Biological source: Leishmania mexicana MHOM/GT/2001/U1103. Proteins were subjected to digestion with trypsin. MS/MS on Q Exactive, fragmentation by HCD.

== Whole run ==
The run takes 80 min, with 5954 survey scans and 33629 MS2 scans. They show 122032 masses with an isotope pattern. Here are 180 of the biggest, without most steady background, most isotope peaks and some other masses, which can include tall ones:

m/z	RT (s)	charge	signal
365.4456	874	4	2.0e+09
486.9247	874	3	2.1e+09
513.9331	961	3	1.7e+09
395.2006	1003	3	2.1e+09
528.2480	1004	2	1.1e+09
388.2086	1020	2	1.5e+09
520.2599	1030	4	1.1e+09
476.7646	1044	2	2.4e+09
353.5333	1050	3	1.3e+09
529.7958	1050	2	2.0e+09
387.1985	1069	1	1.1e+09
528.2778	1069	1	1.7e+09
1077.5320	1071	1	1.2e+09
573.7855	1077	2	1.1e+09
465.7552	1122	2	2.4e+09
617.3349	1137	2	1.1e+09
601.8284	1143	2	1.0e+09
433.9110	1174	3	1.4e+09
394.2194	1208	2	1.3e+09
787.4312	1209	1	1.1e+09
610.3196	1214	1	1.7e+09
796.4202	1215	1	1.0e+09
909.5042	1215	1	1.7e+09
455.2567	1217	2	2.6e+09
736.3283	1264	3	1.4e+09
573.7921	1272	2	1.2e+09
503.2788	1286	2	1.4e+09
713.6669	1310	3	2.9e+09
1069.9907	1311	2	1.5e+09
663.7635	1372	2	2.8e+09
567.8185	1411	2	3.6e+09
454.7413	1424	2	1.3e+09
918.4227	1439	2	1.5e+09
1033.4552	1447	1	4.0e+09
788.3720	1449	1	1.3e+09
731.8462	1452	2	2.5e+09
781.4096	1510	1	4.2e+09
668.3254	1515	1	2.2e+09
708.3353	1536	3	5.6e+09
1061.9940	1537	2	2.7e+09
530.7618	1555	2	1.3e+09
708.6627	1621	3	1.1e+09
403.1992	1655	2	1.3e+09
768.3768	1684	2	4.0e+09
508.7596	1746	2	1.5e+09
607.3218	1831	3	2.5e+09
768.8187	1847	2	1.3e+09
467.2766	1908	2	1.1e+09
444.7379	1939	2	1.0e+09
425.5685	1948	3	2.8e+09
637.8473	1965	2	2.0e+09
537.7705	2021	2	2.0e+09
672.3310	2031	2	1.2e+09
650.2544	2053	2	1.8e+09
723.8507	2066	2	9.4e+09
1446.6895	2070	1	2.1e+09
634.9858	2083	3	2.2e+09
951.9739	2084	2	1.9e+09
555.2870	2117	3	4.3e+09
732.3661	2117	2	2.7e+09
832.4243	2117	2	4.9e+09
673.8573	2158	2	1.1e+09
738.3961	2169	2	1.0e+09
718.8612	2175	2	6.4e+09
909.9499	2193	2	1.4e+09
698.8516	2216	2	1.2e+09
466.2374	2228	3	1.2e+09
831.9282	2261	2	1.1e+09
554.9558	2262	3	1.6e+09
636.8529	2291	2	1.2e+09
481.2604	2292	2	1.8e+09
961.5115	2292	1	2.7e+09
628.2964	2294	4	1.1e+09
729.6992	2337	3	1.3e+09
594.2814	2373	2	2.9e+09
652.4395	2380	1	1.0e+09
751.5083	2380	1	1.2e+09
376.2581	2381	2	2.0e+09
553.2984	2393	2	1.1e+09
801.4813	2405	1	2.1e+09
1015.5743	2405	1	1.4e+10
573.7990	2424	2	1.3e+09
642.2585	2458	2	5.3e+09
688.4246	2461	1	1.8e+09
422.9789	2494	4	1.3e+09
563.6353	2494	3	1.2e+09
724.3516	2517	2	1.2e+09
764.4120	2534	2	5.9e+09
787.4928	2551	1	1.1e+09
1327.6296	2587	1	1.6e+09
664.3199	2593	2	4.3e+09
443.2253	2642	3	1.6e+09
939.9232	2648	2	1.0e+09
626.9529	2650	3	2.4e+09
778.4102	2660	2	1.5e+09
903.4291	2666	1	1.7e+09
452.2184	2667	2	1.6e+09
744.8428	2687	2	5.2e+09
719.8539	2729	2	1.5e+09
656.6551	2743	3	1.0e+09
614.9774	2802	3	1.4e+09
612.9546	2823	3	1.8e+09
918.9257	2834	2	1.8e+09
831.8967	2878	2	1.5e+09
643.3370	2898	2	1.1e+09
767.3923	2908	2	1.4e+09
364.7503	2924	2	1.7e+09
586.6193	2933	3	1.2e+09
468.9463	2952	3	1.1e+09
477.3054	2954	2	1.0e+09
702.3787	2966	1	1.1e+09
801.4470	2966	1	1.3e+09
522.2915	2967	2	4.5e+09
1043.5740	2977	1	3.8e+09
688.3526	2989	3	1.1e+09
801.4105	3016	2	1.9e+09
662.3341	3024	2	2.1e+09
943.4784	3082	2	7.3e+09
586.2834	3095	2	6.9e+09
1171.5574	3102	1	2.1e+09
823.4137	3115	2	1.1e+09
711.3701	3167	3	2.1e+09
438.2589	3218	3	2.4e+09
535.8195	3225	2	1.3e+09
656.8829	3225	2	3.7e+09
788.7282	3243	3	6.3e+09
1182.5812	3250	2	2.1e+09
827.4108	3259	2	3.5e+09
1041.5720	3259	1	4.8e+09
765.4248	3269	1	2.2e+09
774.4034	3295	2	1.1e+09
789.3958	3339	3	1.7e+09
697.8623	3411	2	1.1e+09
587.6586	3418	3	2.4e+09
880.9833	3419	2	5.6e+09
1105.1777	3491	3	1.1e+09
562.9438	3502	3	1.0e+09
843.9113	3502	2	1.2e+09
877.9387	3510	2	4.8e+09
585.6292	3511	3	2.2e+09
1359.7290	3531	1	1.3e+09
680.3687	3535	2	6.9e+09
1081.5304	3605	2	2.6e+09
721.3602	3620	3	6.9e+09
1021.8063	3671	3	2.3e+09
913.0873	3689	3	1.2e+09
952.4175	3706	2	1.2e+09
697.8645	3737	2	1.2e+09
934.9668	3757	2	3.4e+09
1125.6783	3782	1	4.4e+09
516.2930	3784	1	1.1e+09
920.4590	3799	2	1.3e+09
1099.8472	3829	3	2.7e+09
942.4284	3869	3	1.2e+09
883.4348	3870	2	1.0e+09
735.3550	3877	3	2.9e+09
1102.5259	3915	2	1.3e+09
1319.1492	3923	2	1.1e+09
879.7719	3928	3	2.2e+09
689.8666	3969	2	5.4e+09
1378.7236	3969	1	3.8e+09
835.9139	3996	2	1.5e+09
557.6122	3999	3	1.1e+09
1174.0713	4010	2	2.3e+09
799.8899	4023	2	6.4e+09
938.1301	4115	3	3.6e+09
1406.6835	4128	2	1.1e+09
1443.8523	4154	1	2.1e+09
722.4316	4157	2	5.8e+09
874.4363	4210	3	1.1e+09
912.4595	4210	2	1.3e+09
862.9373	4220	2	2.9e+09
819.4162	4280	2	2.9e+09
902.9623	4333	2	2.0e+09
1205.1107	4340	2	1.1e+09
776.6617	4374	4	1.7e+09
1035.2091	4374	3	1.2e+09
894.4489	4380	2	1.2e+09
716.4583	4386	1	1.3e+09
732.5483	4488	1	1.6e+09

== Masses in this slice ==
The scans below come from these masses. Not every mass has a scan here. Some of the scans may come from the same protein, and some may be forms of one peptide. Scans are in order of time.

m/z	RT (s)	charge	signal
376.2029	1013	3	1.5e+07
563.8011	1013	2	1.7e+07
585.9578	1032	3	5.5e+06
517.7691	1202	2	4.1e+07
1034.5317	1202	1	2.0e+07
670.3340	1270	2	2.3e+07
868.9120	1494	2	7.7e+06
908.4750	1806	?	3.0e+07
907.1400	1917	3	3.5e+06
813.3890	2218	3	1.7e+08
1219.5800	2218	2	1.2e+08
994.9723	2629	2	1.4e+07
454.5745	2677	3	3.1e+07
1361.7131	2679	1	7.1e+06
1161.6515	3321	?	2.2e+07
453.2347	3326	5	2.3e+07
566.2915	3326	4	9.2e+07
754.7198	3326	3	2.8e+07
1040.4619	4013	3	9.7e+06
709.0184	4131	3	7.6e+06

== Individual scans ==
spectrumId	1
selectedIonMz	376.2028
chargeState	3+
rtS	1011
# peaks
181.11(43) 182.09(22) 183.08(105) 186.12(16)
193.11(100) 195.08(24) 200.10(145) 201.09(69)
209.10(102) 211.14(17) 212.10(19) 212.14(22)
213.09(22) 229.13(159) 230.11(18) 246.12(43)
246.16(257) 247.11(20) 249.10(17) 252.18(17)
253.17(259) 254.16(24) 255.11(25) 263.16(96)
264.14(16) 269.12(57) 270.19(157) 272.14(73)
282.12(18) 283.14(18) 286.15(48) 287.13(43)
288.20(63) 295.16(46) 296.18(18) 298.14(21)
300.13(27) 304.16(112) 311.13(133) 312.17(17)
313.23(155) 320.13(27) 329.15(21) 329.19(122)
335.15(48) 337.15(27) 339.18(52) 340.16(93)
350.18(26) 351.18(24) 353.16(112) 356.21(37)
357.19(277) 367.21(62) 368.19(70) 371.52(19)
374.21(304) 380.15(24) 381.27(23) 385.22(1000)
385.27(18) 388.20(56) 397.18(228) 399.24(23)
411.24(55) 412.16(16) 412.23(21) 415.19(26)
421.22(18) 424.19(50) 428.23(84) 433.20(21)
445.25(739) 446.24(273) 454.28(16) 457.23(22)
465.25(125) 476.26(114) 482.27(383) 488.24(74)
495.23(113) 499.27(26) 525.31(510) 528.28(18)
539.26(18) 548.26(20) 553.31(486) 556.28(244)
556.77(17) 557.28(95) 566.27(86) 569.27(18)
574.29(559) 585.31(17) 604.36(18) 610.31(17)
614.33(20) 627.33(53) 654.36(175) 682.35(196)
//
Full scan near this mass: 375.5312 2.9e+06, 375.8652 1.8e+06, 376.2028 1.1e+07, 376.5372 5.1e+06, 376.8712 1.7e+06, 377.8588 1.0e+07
First choice: LRDPAEAQAR
Est. probability: 99%
Explained peaks: 246.16 y2+, 374.21 y3+, 445.25 y4+, 574.29 y5+, 270.19 b2+, 385.22 b3+, 193.11 b3++, 482.27 b4+, 553.31 b5+, 682.35 b6+, 229.13 y2-NH3+, 356.21 y3-H2O+, 357.19 y3-NH3+, 428.23 y4-NH3+, 556.28 y5-H2O+, 252.18 b2-H2O+, 253.17 b2-NH3+, 367.21 b3-H2O+, 368.19 b3-NH3+, 465.25 b4-NH3+, 454.28 a4+, 525.31 a5+, 654.36 a6+, 183.08 int. AE-H2O, 200.10 int. AQ, 201.09 int. AE, 213.09 int. DP, 272.14 int. RD, 298.14 int. PAE, 311.13 int. EAQ-H2O, 329.15 int. EAQ

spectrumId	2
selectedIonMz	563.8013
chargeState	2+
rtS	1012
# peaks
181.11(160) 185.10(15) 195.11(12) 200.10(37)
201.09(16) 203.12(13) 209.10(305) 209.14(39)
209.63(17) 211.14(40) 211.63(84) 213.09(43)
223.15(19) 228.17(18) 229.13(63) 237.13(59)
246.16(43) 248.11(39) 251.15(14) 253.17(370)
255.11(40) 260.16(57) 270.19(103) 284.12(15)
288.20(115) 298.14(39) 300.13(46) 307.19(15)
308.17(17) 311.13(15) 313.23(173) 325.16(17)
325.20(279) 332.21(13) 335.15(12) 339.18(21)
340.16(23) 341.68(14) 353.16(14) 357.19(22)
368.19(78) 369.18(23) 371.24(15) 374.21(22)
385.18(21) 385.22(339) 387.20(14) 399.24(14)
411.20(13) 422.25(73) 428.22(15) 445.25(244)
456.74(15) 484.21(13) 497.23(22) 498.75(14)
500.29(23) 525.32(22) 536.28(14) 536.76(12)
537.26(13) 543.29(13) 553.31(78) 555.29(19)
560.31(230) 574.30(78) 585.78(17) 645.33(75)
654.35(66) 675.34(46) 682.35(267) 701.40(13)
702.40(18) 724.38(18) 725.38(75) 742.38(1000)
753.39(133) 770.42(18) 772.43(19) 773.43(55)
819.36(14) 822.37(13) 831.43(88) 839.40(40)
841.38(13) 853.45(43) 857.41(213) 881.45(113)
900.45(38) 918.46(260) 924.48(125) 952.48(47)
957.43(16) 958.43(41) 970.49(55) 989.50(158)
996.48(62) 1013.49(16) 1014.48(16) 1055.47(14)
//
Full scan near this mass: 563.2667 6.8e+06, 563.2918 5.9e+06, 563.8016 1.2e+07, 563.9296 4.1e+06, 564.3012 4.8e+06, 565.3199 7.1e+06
The same neutral mass as scan 1, at another charge and at about the same time. Recurring here: that scan's b2+, b3+, b5+, b6+, y2+, y3+, y4+ and y5+.
First choice: LRDPAEAQAR
Est. probability: 99%
Explained peaks: 246.16 y2+, 374.21 y3+, 445.25 y4+, 574.30 y5+, 645.33 y6+, 742.38 y7+, 857.41 y8+, 270.19 b2+, 385.22 b3+, 553.31 b5+, 682.35 b6+, 341.68 b6++, 753.39 b7+, 881.45 b8+, 952.48 b9+, 229.13 y2-NH3+, 357.19 y3-NH3+, 428.22 y4-NH3+, 839.40 y8-H2O+, 996.48 y9-NH3+, 498.75 y9-NH3++, 253.17 b2-NH3+, 368.19 b3-NH3+, 536.28 b5-NH3+, 525.32 a5+, 654.35 a6+, 853.45 a8+, 924.48 a9+, 555.29 precursor-NH3++, 200.10 int. AQ, 201.09 int. AE, 213.09 int. DP, 284.12 int. DPA, 298.14 int. PAE, 369.18 int. PAEA, 497.23 int. PAEAQ
Probable second peptide in the scan: HASGVDGSQLR/2 at m/z 563.78, with 209.10 b2+, 288.20 y2+, 353.16 b4+, 560.31 y5+, 675.34 y6+, 831.43 y8+, 918.46 y9+, 989.50 y10+

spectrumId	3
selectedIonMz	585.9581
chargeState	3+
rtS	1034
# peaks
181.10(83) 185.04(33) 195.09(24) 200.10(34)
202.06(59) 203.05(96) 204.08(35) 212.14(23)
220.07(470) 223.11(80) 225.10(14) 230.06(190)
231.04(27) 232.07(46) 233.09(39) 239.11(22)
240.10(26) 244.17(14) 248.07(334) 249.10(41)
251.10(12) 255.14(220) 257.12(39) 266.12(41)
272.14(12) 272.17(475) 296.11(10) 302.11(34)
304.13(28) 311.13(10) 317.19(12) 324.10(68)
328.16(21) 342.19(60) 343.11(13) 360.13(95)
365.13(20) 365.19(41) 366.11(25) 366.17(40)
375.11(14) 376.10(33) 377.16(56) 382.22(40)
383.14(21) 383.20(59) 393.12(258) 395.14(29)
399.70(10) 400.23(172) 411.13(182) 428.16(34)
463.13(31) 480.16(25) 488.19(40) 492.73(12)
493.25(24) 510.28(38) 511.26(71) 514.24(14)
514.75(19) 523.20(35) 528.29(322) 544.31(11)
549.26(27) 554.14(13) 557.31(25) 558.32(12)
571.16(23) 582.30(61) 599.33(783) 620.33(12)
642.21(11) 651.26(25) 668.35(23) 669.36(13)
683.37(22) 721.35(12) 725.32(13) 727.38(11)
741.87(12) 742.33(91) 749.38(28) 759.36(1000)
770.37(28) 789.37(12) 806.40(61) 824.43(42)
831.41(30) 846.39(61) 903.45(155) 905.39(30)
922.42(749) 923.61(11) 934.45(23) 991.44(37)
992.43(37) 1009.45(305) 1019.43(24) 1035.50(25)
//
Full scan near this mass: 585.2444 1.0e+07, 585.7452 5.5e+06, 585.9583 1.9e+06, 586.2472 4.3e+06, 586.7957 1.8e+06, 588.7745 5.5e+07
First choice: not identified
Seems to contain ions of: C(+57.02)SYC(+57.02)AQQPR/2 at m/z 585.24, with 248.07 b2+, 272.17 y2+, 400.23 y3+, 411.13 b3+, 528.29 y4+, 571.16 b4+, 599.33 y5+, 759.36 y6+, 922.42 y7+, 1009.45 y8+

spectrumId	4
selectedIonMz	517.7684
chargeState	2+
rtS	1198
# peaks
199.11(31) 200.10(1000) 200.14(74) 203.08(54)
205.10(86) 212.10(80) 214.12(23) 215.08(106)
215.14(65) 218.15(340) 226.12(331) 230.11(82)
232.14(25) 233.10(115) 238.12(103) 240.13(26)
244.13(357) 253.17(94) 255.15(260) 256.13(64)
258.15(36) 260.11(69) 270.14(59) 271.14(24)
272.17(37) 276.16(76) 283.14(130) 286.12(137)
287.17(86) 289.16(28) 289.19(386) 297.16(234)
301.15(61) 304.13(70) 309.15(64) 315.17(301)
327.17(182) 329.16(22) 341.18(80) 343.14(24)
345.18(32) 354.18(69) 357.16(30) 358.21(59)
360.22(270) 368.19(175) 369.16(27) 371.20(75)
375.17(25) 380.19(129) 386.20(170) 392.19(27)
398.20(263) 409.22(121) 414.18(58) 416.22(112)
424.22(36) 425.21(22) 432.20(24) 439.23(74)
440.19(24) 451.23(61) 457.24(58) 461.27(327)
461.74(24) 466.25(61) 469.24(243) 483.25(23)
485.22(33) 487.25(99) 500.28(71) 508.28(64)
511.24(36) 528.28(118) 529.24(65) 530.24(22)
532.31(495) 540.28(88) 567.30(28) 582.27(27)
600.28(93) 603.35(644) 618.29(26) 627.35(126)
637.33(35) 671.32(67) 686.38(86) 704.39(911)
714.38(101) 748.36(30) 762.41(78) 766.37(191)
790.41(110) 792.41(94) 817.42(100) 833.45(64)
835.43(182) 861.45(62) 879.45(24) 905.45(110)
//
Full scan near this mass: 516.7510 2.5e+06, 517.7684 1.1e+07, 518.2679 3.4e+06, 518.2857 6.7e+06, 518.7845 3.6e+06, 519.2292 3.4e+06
First choice: AGAMTAATAAAK
Est. probability: 99%
Explained peaks: 218.15 y2+, 289.19 y3+, 360.22 y4+, 461.27 y5+, 532.31 y6+, 603.35 y7+, 704.39 y8+, 835.43 y9+, 200.10 b3+, 432.20 b5+, 200.14 y2-H2O+, 258.15 y6-NH3++, 686.38 y8-H2O+, 817.42 y9-H2O+, 409.22 y9-H2O++, 414.18 b5-H2O+, 485.22 b6-H2O+, 203.08 int. AM, 205.10 int. MT-CO, 214.12 int. AAA, 215.08 int. MT-H2O, 226.12 int. TAA-H2O, 233.10 int. MT, 244.13 int. TAA, 260.11 int. GAM, 286.12 int. AMT-H2O, 304.13 int. AMT, 315.17 int. AATA, 345.18 int. TAAT, 375.17 int. AMTA
Probable second peptide in the scan: LREEVYAR/2 at m/z 518.28, with 508.28 y4+, 528.28 b4+, 627.35 b5+, 637.33 y5+, 766.37 y6+, 790.41 b6+, 861.45 b7+

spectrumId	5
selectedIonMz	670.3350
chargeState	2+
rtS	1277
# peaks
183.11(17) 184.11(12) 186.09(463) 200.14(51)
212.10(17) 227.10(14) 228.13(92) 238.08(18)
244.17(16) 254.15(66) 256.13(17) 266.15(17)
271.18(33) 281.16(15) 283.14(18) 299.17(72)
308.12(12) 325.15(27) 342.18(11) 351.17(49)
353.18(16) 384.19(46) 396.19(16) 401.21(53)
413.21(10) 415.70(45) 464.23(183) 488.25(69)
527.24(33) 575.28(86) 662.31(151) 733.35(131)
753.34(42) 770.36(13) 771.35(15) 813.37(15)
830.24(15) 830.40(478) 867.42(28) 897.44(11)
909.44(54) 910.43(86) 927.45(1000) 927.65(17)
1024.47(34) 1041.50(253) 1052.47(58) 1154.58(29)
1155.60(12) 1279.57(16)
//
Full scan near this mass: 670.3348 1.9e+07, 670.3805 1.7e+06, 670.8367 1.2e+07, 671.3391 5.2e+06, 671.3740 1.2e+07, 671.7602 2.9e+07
First choice: ANINPPASSSPER
Est. probability: 99%
Explained peaks: 401.21 y3+, 488.25 y4+, 575.28 y5+, 662.31 y6+, 733.35 y7+, 830.40 y8+, 415.70 y8++, 927.45 y9+, 464.23 y9++, 1041.50 y10+, 1154.58 y11+, 186.09 b2+, 299.17 b3+, 413.21 b4+, 384.19 y3-NH3+, 813.37 y8-NH3+, 909.44 y9-H2O+, 910.43 y9-NH3+, 1024.47 y10-NH3+, 281.16 b3-H2O+, 396.19 b4-NH3+, 271.18 a3+, 184.11 int. NP-CO, 200.14 int. NI-CO, 212.10 int. NP, 227.10 int. PE, 228.13 int. NI, 256.13 int. PAS, 266.15 int. PPA, 342.18 int. NIN, 353.18 int. PPAS, 527.24 int. PPASSS

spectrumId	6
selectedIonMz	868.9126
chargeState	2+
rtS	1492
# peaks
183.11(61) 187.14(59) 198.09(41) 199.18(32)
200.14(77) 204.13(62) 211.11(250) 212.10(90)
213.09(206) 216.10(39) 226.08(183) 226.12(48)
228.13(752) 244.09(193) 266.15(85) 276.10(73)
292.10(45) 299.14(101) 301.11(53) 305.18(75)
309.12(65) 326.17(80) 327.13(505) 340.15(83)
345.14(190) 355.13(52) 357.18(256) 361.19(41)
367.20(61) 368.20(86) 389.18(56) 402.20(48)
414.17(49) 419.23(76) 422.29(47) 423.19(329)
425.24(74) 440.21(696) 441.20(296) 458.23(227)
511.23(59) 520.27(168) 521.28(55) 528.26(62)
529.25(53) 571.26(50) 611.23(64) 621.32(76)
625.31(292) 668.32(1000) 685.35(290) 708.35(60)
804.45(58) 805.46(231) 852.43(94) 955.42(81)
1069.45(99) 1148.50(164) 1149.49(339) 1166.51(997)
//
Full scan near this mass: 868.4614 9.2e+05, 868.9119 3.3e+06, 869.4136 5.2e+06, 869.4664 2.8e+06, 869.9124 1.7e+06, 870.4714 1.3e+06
First choice: LNETIPNSC(+57.02)STTNTGK
Est. probability: 99%
Explained peaks: 204.13 y2+, 305.18 y3+, 419.23 y4+, 520.27 y5+, 621.32 y6+, 708.35 y7+, 955.42 y9+, 1069.45 y10+, 1166.51 y11+, 228.13 b2+, 357.18 b3+, 458.23 b4+, 402.20 y4-NH3+, 1148.50 y11-H2O+, 1149.49 y11-NH3+, 211.11 b2-NH3+, 340.15 b3-NH3+, 440.21 b4-H2O+, 441.20 b4-NH3+, 200.14 a2+, 198.09 int. TN-H2O, 212.10 int. PN, 216.10 int. TN, 226.08 int. NE-H2O, 244.09 int. NE, 299.14 int. PNS, 327.13 int. NET-H2O, 345.14 int. NET

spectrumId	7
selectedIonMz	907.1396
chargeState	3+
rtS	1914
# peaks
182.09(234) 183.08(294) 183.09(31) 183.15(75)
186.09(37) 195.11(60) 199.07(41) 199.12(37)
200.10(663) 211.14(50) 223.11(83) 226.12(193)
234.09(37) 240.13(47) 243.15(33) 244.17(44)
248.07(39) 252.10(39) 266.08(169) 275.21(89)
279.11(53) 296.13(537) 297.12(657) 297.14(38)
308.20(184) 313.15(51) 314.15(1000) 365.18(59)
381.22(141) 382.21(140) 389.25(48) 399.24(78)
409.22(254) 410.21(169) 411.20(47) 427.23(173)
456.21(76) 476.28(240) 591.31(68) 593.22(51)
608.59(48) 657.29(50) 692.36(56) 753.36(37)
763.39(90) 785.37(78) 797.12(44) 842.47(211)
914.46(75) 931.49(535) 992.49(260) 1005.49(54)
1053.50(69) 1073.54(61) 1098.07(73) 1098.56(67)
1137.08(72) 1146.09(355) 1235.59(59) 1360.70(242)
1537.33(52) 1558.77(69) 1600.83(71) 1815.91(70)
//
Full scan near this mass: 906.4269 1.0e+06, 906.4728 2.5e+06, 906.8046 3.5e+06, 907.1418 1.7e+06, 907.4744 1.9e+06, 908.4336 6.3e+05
First choice: QANLPPLPSSRPNNATQPAATDSNKK with an M+2 precursor
Est. probability: 90%
Explained peaks: 275.21 y2+, 389.25 y3+, 476.28 y4+, 591.31 y5+, 692.36 y6+, 763.39 y7+, 931.49 y9+, 992.49 y19++, 1146.09 y22++, 200.10 b2+, 314.15 b3+, 427.23 b4+, 914.46 y9-NH3+, 1137.08 y22-H2O++, 182.09 b2-H2O+, 183.08 b2-NH3+, 296.13 b3-H2O+, 297.12 b3-NH3+, 409.22 b4-H2O+, 410.21 b4-NH3+, 399.24 a4+, 183.15 int. LP-CO, 186.09 int. AN, 195.11 int. PP, 211.14 int. LP, 226.12 int. QP, 240.13 int. PAA, 308.20 int. LPP, 456.21 int. PAATD

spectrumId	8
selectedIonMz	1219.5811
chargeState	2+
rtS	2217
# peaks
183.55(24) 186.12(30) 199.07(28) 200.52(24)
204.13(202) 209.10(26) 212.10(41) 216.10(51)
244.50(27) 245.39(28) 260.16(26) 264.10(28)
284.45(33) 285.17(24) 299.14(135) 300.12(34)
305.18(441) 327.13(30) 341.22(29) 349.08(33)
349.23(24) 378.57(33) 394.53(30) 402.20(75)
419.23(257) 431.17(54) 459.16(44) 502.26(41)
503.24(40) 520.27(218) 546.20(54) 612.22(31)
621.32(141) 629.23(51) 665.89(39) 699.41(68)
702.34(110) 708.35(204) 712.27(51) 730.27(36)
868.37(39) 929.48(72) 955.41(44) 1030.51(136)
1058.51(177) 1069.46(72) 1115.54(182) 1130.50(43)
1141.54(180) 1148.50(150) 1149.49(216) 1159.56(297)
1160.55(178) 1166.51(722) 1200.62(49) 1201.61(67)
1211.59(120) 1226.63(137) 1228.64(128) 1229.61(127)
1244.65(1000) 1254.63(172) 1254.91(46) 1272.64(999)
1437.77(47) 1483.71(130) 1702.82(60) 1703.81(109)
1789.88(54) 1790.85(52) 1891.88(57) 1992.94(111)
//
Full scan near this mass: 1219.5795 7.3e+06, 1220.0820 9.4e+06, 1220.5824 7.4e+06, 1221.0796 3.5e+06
Against scan 6, this peptide measures about 701.34 Da heavier. Shared peaks include that scan's y3+, y4+, y5+, y6+, y7+, y9+, y10+ and y11+. Shifted by that mass: that scan's b2+ to 929.48 (b8+ here), b3+ to 1058.51 (b9+ here), b4+ to 1159.56 (b10+ here).
First choice: ESTIDRLNETIPNSC(+57.02)STTNTGK
Est. probability: 99%
Explained peaks: 204.13 y2+, 305.18 y3+, 419.23 y4+, 520.27 y5+, 621.32 y6+, 708.35 y7+, 868.37 y8+, 955.41 y9+, 1069.46 y10+, 1166.51 y11+, 702.34 b6+, 929.48 b8+, 1058.51 b9+, 1159.56 b10+, 1272.64 b11+, 186.12 y2-H2O+, 402.20 y4-NH3+, 502.26 y5-H2O+, 503.24 y5-NH3+, 1148.50 y11-H2O+, 1149.49 y11-NH3+, 199.07 b2-H2O+, 300.12 b3-H2O+, 1141.54 b10-H2O+, 1254.63 b11-H2O+, 1030.51 a9+, 1244.65 a11+, 212.10 int. PN, 216.10 int. TN, 299.14 int. PNS, 459.16 int. PNSC(+57.02), 546.20 int. PNSC(+57.02)S

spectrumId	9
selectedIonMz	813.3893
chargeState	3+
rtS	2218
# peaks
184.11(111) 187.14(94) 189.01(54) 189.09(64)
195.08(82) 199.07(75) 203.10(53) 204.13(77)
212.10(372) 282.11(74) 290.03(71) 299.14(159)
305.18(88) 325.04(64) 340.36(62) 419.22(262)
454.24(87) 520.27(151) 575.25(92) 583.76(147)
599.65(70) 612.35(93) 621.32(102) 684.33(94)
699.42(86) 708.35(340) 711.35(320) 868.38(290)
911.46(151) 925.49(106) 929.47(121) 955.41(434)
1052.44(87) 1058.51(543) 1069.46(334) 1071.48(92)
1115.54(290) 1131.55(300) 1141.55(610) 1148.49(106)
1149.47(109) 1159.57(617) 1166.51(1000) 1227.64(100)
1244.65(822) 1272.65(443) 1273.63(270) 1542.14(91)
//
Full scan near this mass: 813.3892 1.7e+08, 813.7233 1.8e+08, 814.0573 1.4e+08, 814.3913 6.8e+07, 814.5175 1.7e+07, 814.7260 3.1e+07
The same neutral mass as scan 8, at another charge and at about the same time. Recurring here: scan 8's y4+, y5+, y6+, y7+, y8+, y9+, y10+ and y11+.
First choice: ESTIDRLNETIPNSC(+57.02)STTNTGK
Est. probability: 99%
Explained peaks: 204.13 y2+, 305.18 y3+, 419.22 y4+, 520.27 y5+, 621.32 y6+, 708.35 y7+, 868.38 y8+, 955.41 y9+, 1069.46 y10+, 1166.51 y11+, 583.76 y11++, 929.47 b8+, 1058.51 b9+, 1159.57 b10+, 1272.65 b11+, 1052.44 y10-NH3+, 1148.49 y11-H2O+, 1149.47 y11-NH3+, 575.25 y11-NH3++, 199.07 b2-H2O+, 684.33 b6-H2O+, 911.46 b8-H2O+, 1141.55 b10-H2O+, 189.09 a2+, 1244.65 a11+, 184.11 int. PN-CO, 203.10 int. TT, 212.10 int. PN, 299.14 int. PNS

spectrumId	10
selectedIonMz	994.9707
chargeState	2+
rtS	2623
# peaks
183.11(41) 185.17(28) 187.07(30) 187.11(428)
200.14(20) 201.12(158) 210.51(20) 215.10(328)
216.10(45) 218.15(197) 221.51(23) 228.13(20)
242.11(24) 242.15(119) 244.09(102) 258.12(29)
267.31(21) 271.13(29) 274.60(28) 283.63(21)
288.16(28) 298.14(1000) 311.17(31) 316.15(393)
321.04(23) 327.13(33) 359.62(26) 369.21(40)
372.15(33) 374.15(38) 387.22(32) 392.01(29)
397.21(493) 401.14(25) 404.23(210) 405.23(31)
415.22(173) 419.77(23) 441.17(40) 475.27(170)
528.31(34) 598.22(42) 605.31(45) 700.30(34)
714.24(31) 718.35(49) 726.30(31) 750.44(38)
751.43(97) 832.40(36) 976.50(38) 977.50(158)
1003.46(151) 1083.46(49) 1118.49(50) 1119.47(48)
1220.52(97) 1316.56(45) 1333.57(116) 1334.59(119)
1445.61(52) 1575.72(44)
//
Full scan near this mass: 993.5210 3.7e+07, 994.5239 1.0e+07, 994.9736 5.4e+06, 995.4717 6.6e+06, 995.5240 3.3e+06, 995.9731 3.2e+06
First choice: none found

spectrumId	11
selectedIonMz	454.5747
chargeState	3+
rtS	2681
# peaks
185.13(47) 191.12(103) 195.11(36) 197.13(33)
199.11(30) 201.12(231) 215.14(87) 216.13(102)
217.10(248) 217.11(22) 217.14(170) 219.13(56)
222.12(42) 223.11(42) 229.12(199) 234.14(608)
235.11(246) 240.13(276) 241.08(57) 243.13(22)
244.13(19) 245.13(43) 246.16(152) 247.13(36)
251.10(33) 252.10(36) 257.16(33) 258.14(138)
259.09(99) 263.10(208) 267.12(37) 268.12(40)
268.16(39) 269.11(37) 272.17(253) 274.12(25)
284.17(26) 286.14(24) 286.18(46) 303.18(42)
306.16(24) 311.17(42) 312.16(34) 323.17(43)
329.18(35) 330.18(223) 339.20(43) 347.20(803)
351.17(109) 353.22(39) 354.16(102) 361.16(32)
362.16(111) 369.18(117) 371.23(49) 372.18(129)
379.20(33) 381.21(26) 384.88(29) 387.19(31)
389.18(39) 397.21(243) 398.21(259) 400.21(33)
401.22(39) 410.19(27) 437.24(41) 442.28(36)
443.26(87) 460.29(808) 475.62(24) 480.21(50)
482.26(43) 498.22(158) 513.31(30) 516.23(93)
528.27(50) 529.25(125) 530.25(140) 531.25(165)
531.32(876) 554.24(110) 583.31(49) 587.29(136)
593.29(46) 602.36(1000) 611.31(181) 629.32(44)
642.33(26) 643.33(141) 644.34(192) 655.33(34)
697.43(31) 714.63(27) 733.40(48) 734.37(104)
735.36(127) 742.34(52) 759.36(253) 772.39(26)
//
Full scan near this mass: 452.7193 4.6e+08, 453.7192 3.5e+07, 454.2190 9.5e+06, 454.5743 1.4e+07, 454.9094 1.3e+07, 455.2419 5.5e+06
First choice: EKEELMAALTAR
Est. probability: 99%
Explained peaks: 246.16 y2+, 347.20 y3+, 460.29 y4+, 531.32 y5+, 602.36 y6+, 733.40 y7+, 258.14 b2+, 387.19 b3+, 516.23 b4+, 629.32 b5+, 330.18 y3-NH3+, 442.28 y4-H2O+, 443.26 y4-NH3+, 513.31 y5-H2O+, 257.16 y5-H2O++, 240.13 b2-H2O+, 369.18 b3-H2O+, 498.22 b4-H2O+, 611.31 b5-H2O+, 742.34 b6-H2O+, 185.13 int. AL, 197.13 int. LT-H2O, 215.14 int. LT, 217.14 int. LM-CO, 241.08 int. EE-H2O, 243.13 int. EL, 245.13 int. LM, 259.09 int. EE, 268.16 int. ALT-H2O, 274.12 int. MAA, 286.18 int. ALT, 354.16 int. EEL-H2O, 372.18 int. EEL

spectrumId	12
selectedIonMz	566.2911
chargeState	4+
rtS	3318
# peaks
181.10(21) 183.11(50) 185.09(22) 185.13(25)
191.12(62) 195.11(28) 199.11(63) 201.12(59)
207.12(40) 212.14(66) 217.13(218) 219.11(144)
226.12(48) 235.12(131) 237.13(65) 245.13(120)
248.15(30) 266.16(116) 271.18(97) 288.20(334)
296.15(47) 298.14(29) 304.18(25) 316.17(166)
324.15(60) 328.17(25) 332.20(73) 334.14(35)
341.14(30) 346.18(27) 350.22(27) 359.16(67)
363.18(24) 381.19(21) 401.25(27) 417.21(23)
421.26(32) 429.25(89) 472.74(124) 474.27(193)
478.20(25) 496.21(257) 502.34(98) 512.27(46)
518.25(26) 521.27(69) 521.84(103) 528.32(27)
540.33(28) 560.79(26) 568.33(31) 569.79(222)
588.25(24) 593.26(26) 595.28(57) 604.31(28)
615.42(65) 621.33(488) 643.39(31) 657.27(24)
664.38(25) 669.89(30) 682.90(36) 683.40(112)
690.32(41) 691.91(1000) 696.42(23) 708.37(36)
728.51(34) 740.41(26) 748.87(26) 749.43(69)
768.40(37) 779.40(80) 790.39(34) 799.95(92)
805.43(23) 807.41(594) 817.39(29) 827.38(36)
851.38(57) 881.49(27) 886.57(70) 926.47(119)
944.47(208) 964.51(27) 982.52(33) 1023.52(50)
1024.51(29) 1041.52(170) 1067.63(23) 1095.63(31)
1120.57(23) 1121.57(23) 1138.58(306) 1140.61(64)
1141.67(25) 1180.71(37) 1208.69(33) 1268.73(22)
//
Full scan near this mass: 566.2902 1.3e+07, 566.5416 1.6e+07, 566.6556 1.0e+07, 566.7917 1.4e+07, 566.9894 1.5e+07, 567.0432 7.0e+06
First choice: TPFALVHKDDPPHWFGELR
Est. probability: 99%
Explained peaks: 288.20 y2+, 474.27 y4+, 621.33 y5+, 807.41 y6+, 944.47 y7+, 472.74 y7++, 1041.52 y8+, 521.27 y8++, 1138.58 y9+, 569.79 y9++, 748.87 y12++, 817.39 y13++, 199.11 b2+, 346.18 b3+, 271.18 y2-NH3+, 604.31 y5-NH3+, 790.39 y6-NH3+, 926.47 y7-H2O+, 1023.52 y8-H2O+, 1120.57 y9-H2O+, 560.79 y9-H2O++, 181.10 b2-H2O+, 328.17 b3-H2O+, 185.13 int. AL, 191.12 int. FA-CO, 195.11 int. PP, 207.12 int. PH-CO, 217.13 int. PF-CO, 219.11 int. FA, 235.12 int. PH, 237.13 int. VH, 245.13 int. PF, 266.16 int. HK, 296.15 int. HW-CO, 316.17 int. PFA, 324.15 int. HW, 334.14 int. FGE, 350.22 int. LVH, 359.16 int. KDD, 381.19 int. HKD, 421.26 int. ALVH, 429.25 int. PFAL, 496.21 int. HKDD, 518.25 int. PPHW, 528.32 int. PFALV, 1121.57 y9-H2O+ isotope
Probable second peptide in the scan: VTDPQDRGTLLTILR/3 at m/z 566.66, with 201.12 b2+, 502.34 y4+, 615.42 y5+, 728.51 y6+, 886.57 y8+

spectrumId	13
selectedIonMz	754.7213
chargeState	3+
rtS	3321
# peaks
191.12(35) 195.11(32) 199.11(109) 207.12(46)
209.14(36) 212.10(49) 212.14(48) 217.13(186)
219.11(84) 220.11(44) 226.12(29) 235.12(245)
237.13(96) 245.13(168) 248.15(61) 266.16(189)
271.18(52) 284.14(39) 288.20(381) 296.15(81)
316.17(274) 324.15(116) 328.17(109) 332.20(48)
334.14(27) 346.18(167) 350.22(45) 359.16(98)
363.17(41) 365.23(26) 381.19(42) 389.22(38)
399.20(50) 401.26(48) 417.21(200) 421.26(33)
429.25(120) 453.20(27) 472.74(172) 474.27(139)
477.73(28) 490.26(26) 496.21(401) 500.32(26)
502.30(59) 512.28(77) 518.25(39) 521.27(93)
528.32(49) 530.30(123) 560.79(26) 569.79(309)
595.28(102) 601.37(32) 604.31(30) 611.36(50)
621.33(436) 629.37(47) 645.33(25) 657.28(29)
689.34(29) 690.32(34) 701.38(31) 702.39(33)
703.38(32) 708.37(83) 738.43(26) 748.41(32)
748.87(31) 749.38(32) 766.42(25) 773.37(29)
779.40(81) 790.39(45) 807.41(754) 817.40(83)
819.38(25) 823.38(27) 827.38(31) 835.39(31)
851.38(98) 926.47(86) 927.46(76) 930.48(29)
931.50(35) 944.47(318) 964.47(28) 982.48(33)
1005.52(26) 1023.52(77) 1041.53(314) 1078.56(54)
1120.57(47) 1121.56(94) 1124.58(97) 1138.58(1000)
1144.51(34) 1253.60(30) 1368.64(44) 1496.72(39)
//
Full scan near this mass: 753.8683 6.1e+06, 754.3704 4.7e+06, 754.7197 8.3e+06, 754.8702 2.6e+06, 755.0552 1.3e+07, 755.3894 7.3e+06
Same neutral mass as scan 12, in a different charge state and at about the same time. Shared peaks include that scan's y7+, y7++, y8+, y8++, y9+, y9++, y12++ and y13++.
First choice: TPFALVHKDDPPHWFGELR
Est. probability: 99%
Explained peaks: 288.20 y2+, 474.27 y4+, 621.33 y5+, 807.41 y6+, 944.47 y7+, 472.74 y7++, 1041.53 y8+, 521.27 y8++, 1138.58 y9+, 569.79 y9++, 1253.60 y10+, 1368.64 y11+, 1496.72 y12+, 748.87 y12++, 817.40 y13++, 199.11 b2+, 346.18 b3+, 417.21 b4+, 530.30 b5+, 629.37 b6+, 766.42 b7+, 1124.58 b10+, 271.18 y2-NH3+, 604.31 y5-NH3+, 790.39 y6-NH3+, 926.47 y7-H2O+, 1023.52 y8-H2O+, 1120.57 y9-H2O+, 1121.56 y9-NH3+, 560.79 y9-H2O++, 328.17 b3-H2O+, 399.20 b4-H2O+, 512.28 b5-H2O+, 611.36 b6-H2O+, 748.41 b7-H2O+, 389.22 a4+, 502.30 a5+, 601.37 a6+, 738.43 a7+, 191.12 int. FA-CO, 195.11 int. PP, 207.12 int. PH-CO, 209.14 int. VH-CO, 217.13 int. PF-CO, 219.11 int. FA, 235.12 int. PH, 237.13 int. VH, 245.13 int. PF, 266.16 int. HK, 296.15 int. HW-CO, 316.17 int. PFA, 324.15 int. HW, 334.14 int. FGE, 350.22 int. LVH, 359.16 int. KDD, 365.23 int. VHK, 381.19 int. HKD, 421.26 int. ALVH, 429.25 int. PFAL, 496.21 int. HKDD, 518.25 int. PPHW, 528.32 int. PFALV, 749.38 y12++ isotope

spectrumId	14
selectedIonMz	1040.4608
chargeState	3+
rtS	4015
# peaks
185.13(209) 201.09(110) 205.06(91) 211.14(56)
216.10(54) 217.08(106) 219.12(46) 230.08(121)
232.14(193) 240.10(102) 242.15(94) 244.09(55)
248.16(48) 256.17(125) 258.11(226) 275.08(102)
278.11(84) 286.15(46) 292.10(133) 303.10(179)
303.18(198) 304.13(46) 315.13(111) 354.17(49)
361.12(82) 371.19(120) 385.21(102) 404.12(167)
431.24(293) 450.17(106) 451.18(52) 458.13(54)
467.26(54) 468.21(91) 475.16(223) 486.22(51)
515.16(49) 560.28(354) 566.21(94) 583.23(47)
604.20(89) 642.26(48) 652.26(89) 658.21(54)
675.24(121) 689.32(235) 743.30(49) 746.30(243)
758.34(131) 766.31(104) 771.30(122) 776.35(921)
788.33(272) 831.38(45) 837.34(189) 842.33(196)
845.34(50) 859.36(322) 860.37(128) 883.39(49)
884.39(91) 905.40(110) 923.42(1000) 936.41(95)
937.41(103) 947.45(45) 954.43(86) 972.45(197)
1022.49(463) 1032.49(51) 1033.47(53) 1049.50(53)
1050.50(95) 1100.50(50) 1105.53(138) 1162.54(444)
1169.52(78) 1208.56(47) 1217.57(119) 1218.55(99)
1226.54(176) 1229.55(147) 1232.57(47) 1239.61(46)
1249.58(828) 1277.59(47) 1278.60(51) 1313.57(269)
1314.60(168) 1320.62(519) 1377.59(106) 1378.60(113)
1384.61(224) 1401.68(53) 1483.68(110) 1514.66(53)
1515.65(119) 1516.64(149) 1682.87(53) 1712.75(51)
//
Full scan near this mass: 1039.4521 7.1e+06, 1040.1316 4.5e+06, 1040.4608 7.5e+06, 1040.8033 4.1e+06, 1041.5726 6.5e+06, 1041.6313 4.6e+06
First choice: LAAEC(+57.02)NEAIQELDNYASGM(+15.99)VFSEEQQR with an M+1 precursor
Est. probability: 60%
Other possibilities: LAAEC(+57.02)NEAIQELDN(+0.98)YASGM(+15.99)VFSEEQQR (35%)
Explained peaks (first sequence): 303.18 y2+, 431.24 y3+, 560.28 y4+, 689.32 y5+, 776.35 y6+, 923.42 y7+, 1022.49 y8+, 1169.52 y9+, 1226.54 y10+, 1313.57 y11+, 1384.61 y12+, 185.13 b2+, 256.17 b3+, 385.21 b4+, 788.33 b7+, 859.36 b8+, 972.45 b9+, 1100.50 b10+, 1229.55 b11+, 286.15 y2-NH3+, 758.34 y6-H2O+, 905.40 y7-H2O+, 1105.53 y9-CH4SO+, 1162.54 y10-CH4SO+, 1249.58 y11-CH4SO+, 1320.62 y12-CH4SO+, 1483.68 y13-CH4SO+, 1712.75 y15-CH4SO+, 936.41 y16-H2O++, 642.26 b6-NH3+, 771.30 b7-NH3+, 842.33 b8-NH3+, 954.43 b9-H2O+, 201.09 int. AE, 205.06 int. GM(+15.99), 216.10 int. ASG, 217.08 int. SE, 230.08 int. DN, 240.10 int. QE-H2O, 242.15 int. IQ, 244.09 int. NE, 258.11 int. QE, 275.08 int. C(+57.02)N, 278.11 int. NY, 292.10 int. SGM(+15.99), 304.13 int. GM(+15.99)V, 315.13 int. NEA, 361.12 int. AEC(+57.02), 371.19 int. IQE, 404.12 int. EC(+57.02)N, 475.16 int. AEC(+57.02)N, 486.22 int. QELD

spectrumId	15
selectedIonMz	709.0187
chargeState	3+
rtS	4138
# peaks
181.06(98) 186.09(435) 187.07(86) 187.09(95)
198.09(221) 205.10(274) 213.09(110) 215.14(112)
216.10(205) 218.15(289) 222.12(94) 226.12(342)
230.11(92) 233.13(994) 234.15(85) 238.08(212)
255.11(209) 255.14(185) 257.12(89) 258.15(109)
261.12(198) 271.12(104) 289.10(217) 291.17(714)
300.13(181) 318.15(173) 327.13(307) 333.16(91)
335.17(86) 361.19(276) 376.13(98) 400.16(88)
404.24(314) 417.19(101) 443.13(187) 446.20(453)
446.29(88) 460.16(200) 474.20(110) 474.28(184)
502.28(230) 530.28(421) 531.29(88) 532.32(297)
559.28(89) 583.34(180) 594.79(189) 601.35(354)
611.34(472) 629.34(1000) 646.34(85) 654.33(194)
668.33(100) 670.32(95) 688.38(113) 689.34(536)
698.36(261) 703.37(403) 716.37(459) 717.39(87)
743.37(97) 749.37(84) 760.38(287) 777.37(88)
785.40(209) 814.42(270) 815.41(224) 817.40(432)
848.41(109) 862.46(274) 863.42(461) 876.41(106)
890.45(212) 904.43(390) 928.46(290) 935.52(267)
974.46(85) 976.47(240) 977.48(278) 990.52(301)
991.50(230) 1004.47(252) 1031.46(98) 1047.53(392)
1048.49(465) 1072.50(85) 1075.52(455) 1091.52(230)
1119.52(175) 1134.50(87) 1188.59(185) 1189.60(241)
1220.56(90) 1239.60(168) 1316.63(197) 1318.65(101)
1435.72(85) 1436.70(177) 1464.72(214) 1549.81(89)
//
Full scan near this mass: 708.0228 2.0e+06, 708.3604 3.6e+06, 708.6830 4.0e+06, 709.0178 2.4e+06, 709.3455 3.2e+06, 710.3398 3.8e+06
First choice: no confident match

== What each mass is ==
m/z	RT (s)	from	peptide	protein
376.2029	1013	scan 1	LRDPAEAQAR	Regulatory subunit of protein kinase a-like protein (E9B573)
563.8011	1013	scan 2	LRDPAEAQAR	Regulatory subunit of protein kinase a-like protein (E9B573)
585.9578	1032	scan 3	not assigned	-
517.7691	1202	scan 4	AGAMTAATAAAK	Regulatory subunit of protein kinase a-like protein (E9B573)
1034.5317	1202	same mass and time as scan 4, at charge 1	AGAMTAATAAAK	Regulatory subunit of protein kinase a-like protein (E9B573)
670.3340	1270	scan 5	ANINPPASSSPER	Regulatory subunit of protein kinase a-like protein (E9B573)
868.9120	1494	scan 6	LNETIPNSC(+57.02)STTNTGK	Paraflagellar rod component (E9ARU9)
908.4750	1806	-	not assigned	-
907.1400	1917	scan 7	QANLPPLPSSRPNNATQPAATDSNKK with an M+2 precursor	Regulatory subunit of protein kinase a-like protein (E9B573)
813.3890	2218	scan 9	ESTIDRLNETIPNSC(+57.02)STTNTGK	Paraflagellar rod component (E9ARU9)
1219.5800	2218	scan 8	ESTIDRLNETIPNSC(+57.02)STTNTGK	Paraflagellar rod component (E9ARU9)
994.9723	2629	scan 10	not assigned	-
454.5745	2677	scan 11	EKEELMAALTAR	Uncharacterized protein (E9B1E2)
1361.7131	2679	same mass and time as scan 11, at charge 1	EKEELMAALTAR	Uncharacterized protein (E9B1E2)
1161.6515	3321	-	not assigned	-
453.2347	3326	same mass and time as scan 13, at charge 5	TPFALVHKDDPPHWFGELR	Paraflagellar rod component (E9ARU9)
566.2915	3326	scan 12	TPFALVHKDDPPHWFGELR	Paraflagellar rod component (E9ARU9)
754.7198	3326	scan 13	TPFALVHKDDPPHWFGELR	Paraflagellar rod component (E9ARU9)
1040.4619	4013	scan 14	LAAEC(+57.02)NEAIQELDNYASGM(+15.99)VFSEEQQR with an M+1 precursor (uncertain)	Uncharacterized protein (E9B1E2)
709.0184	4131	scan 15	not assigned	-

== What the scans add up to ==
- Scans 1, 2, 4, 5 and 7: 4 peptides of Regulatory subunit of protein kinase a-like protein (LMXM_33_2820, E9B573). These scans cover residues 41-50, 78-103 and 114-138 of its 646 residues.
- Scans 6, 8, 9, 12 and 13: 3 peptides of Paraflagellar rod component (LMXM_18_1640, E9ARU9). These scans cover residues 25-65 of its 118 residues.
- Scans 11 and 14: 2 peptides of Uncharacterized protein (LMXM_29_3680, E9B1E2). These scans cover residues 369-380 and 384-410 of its 442 residues.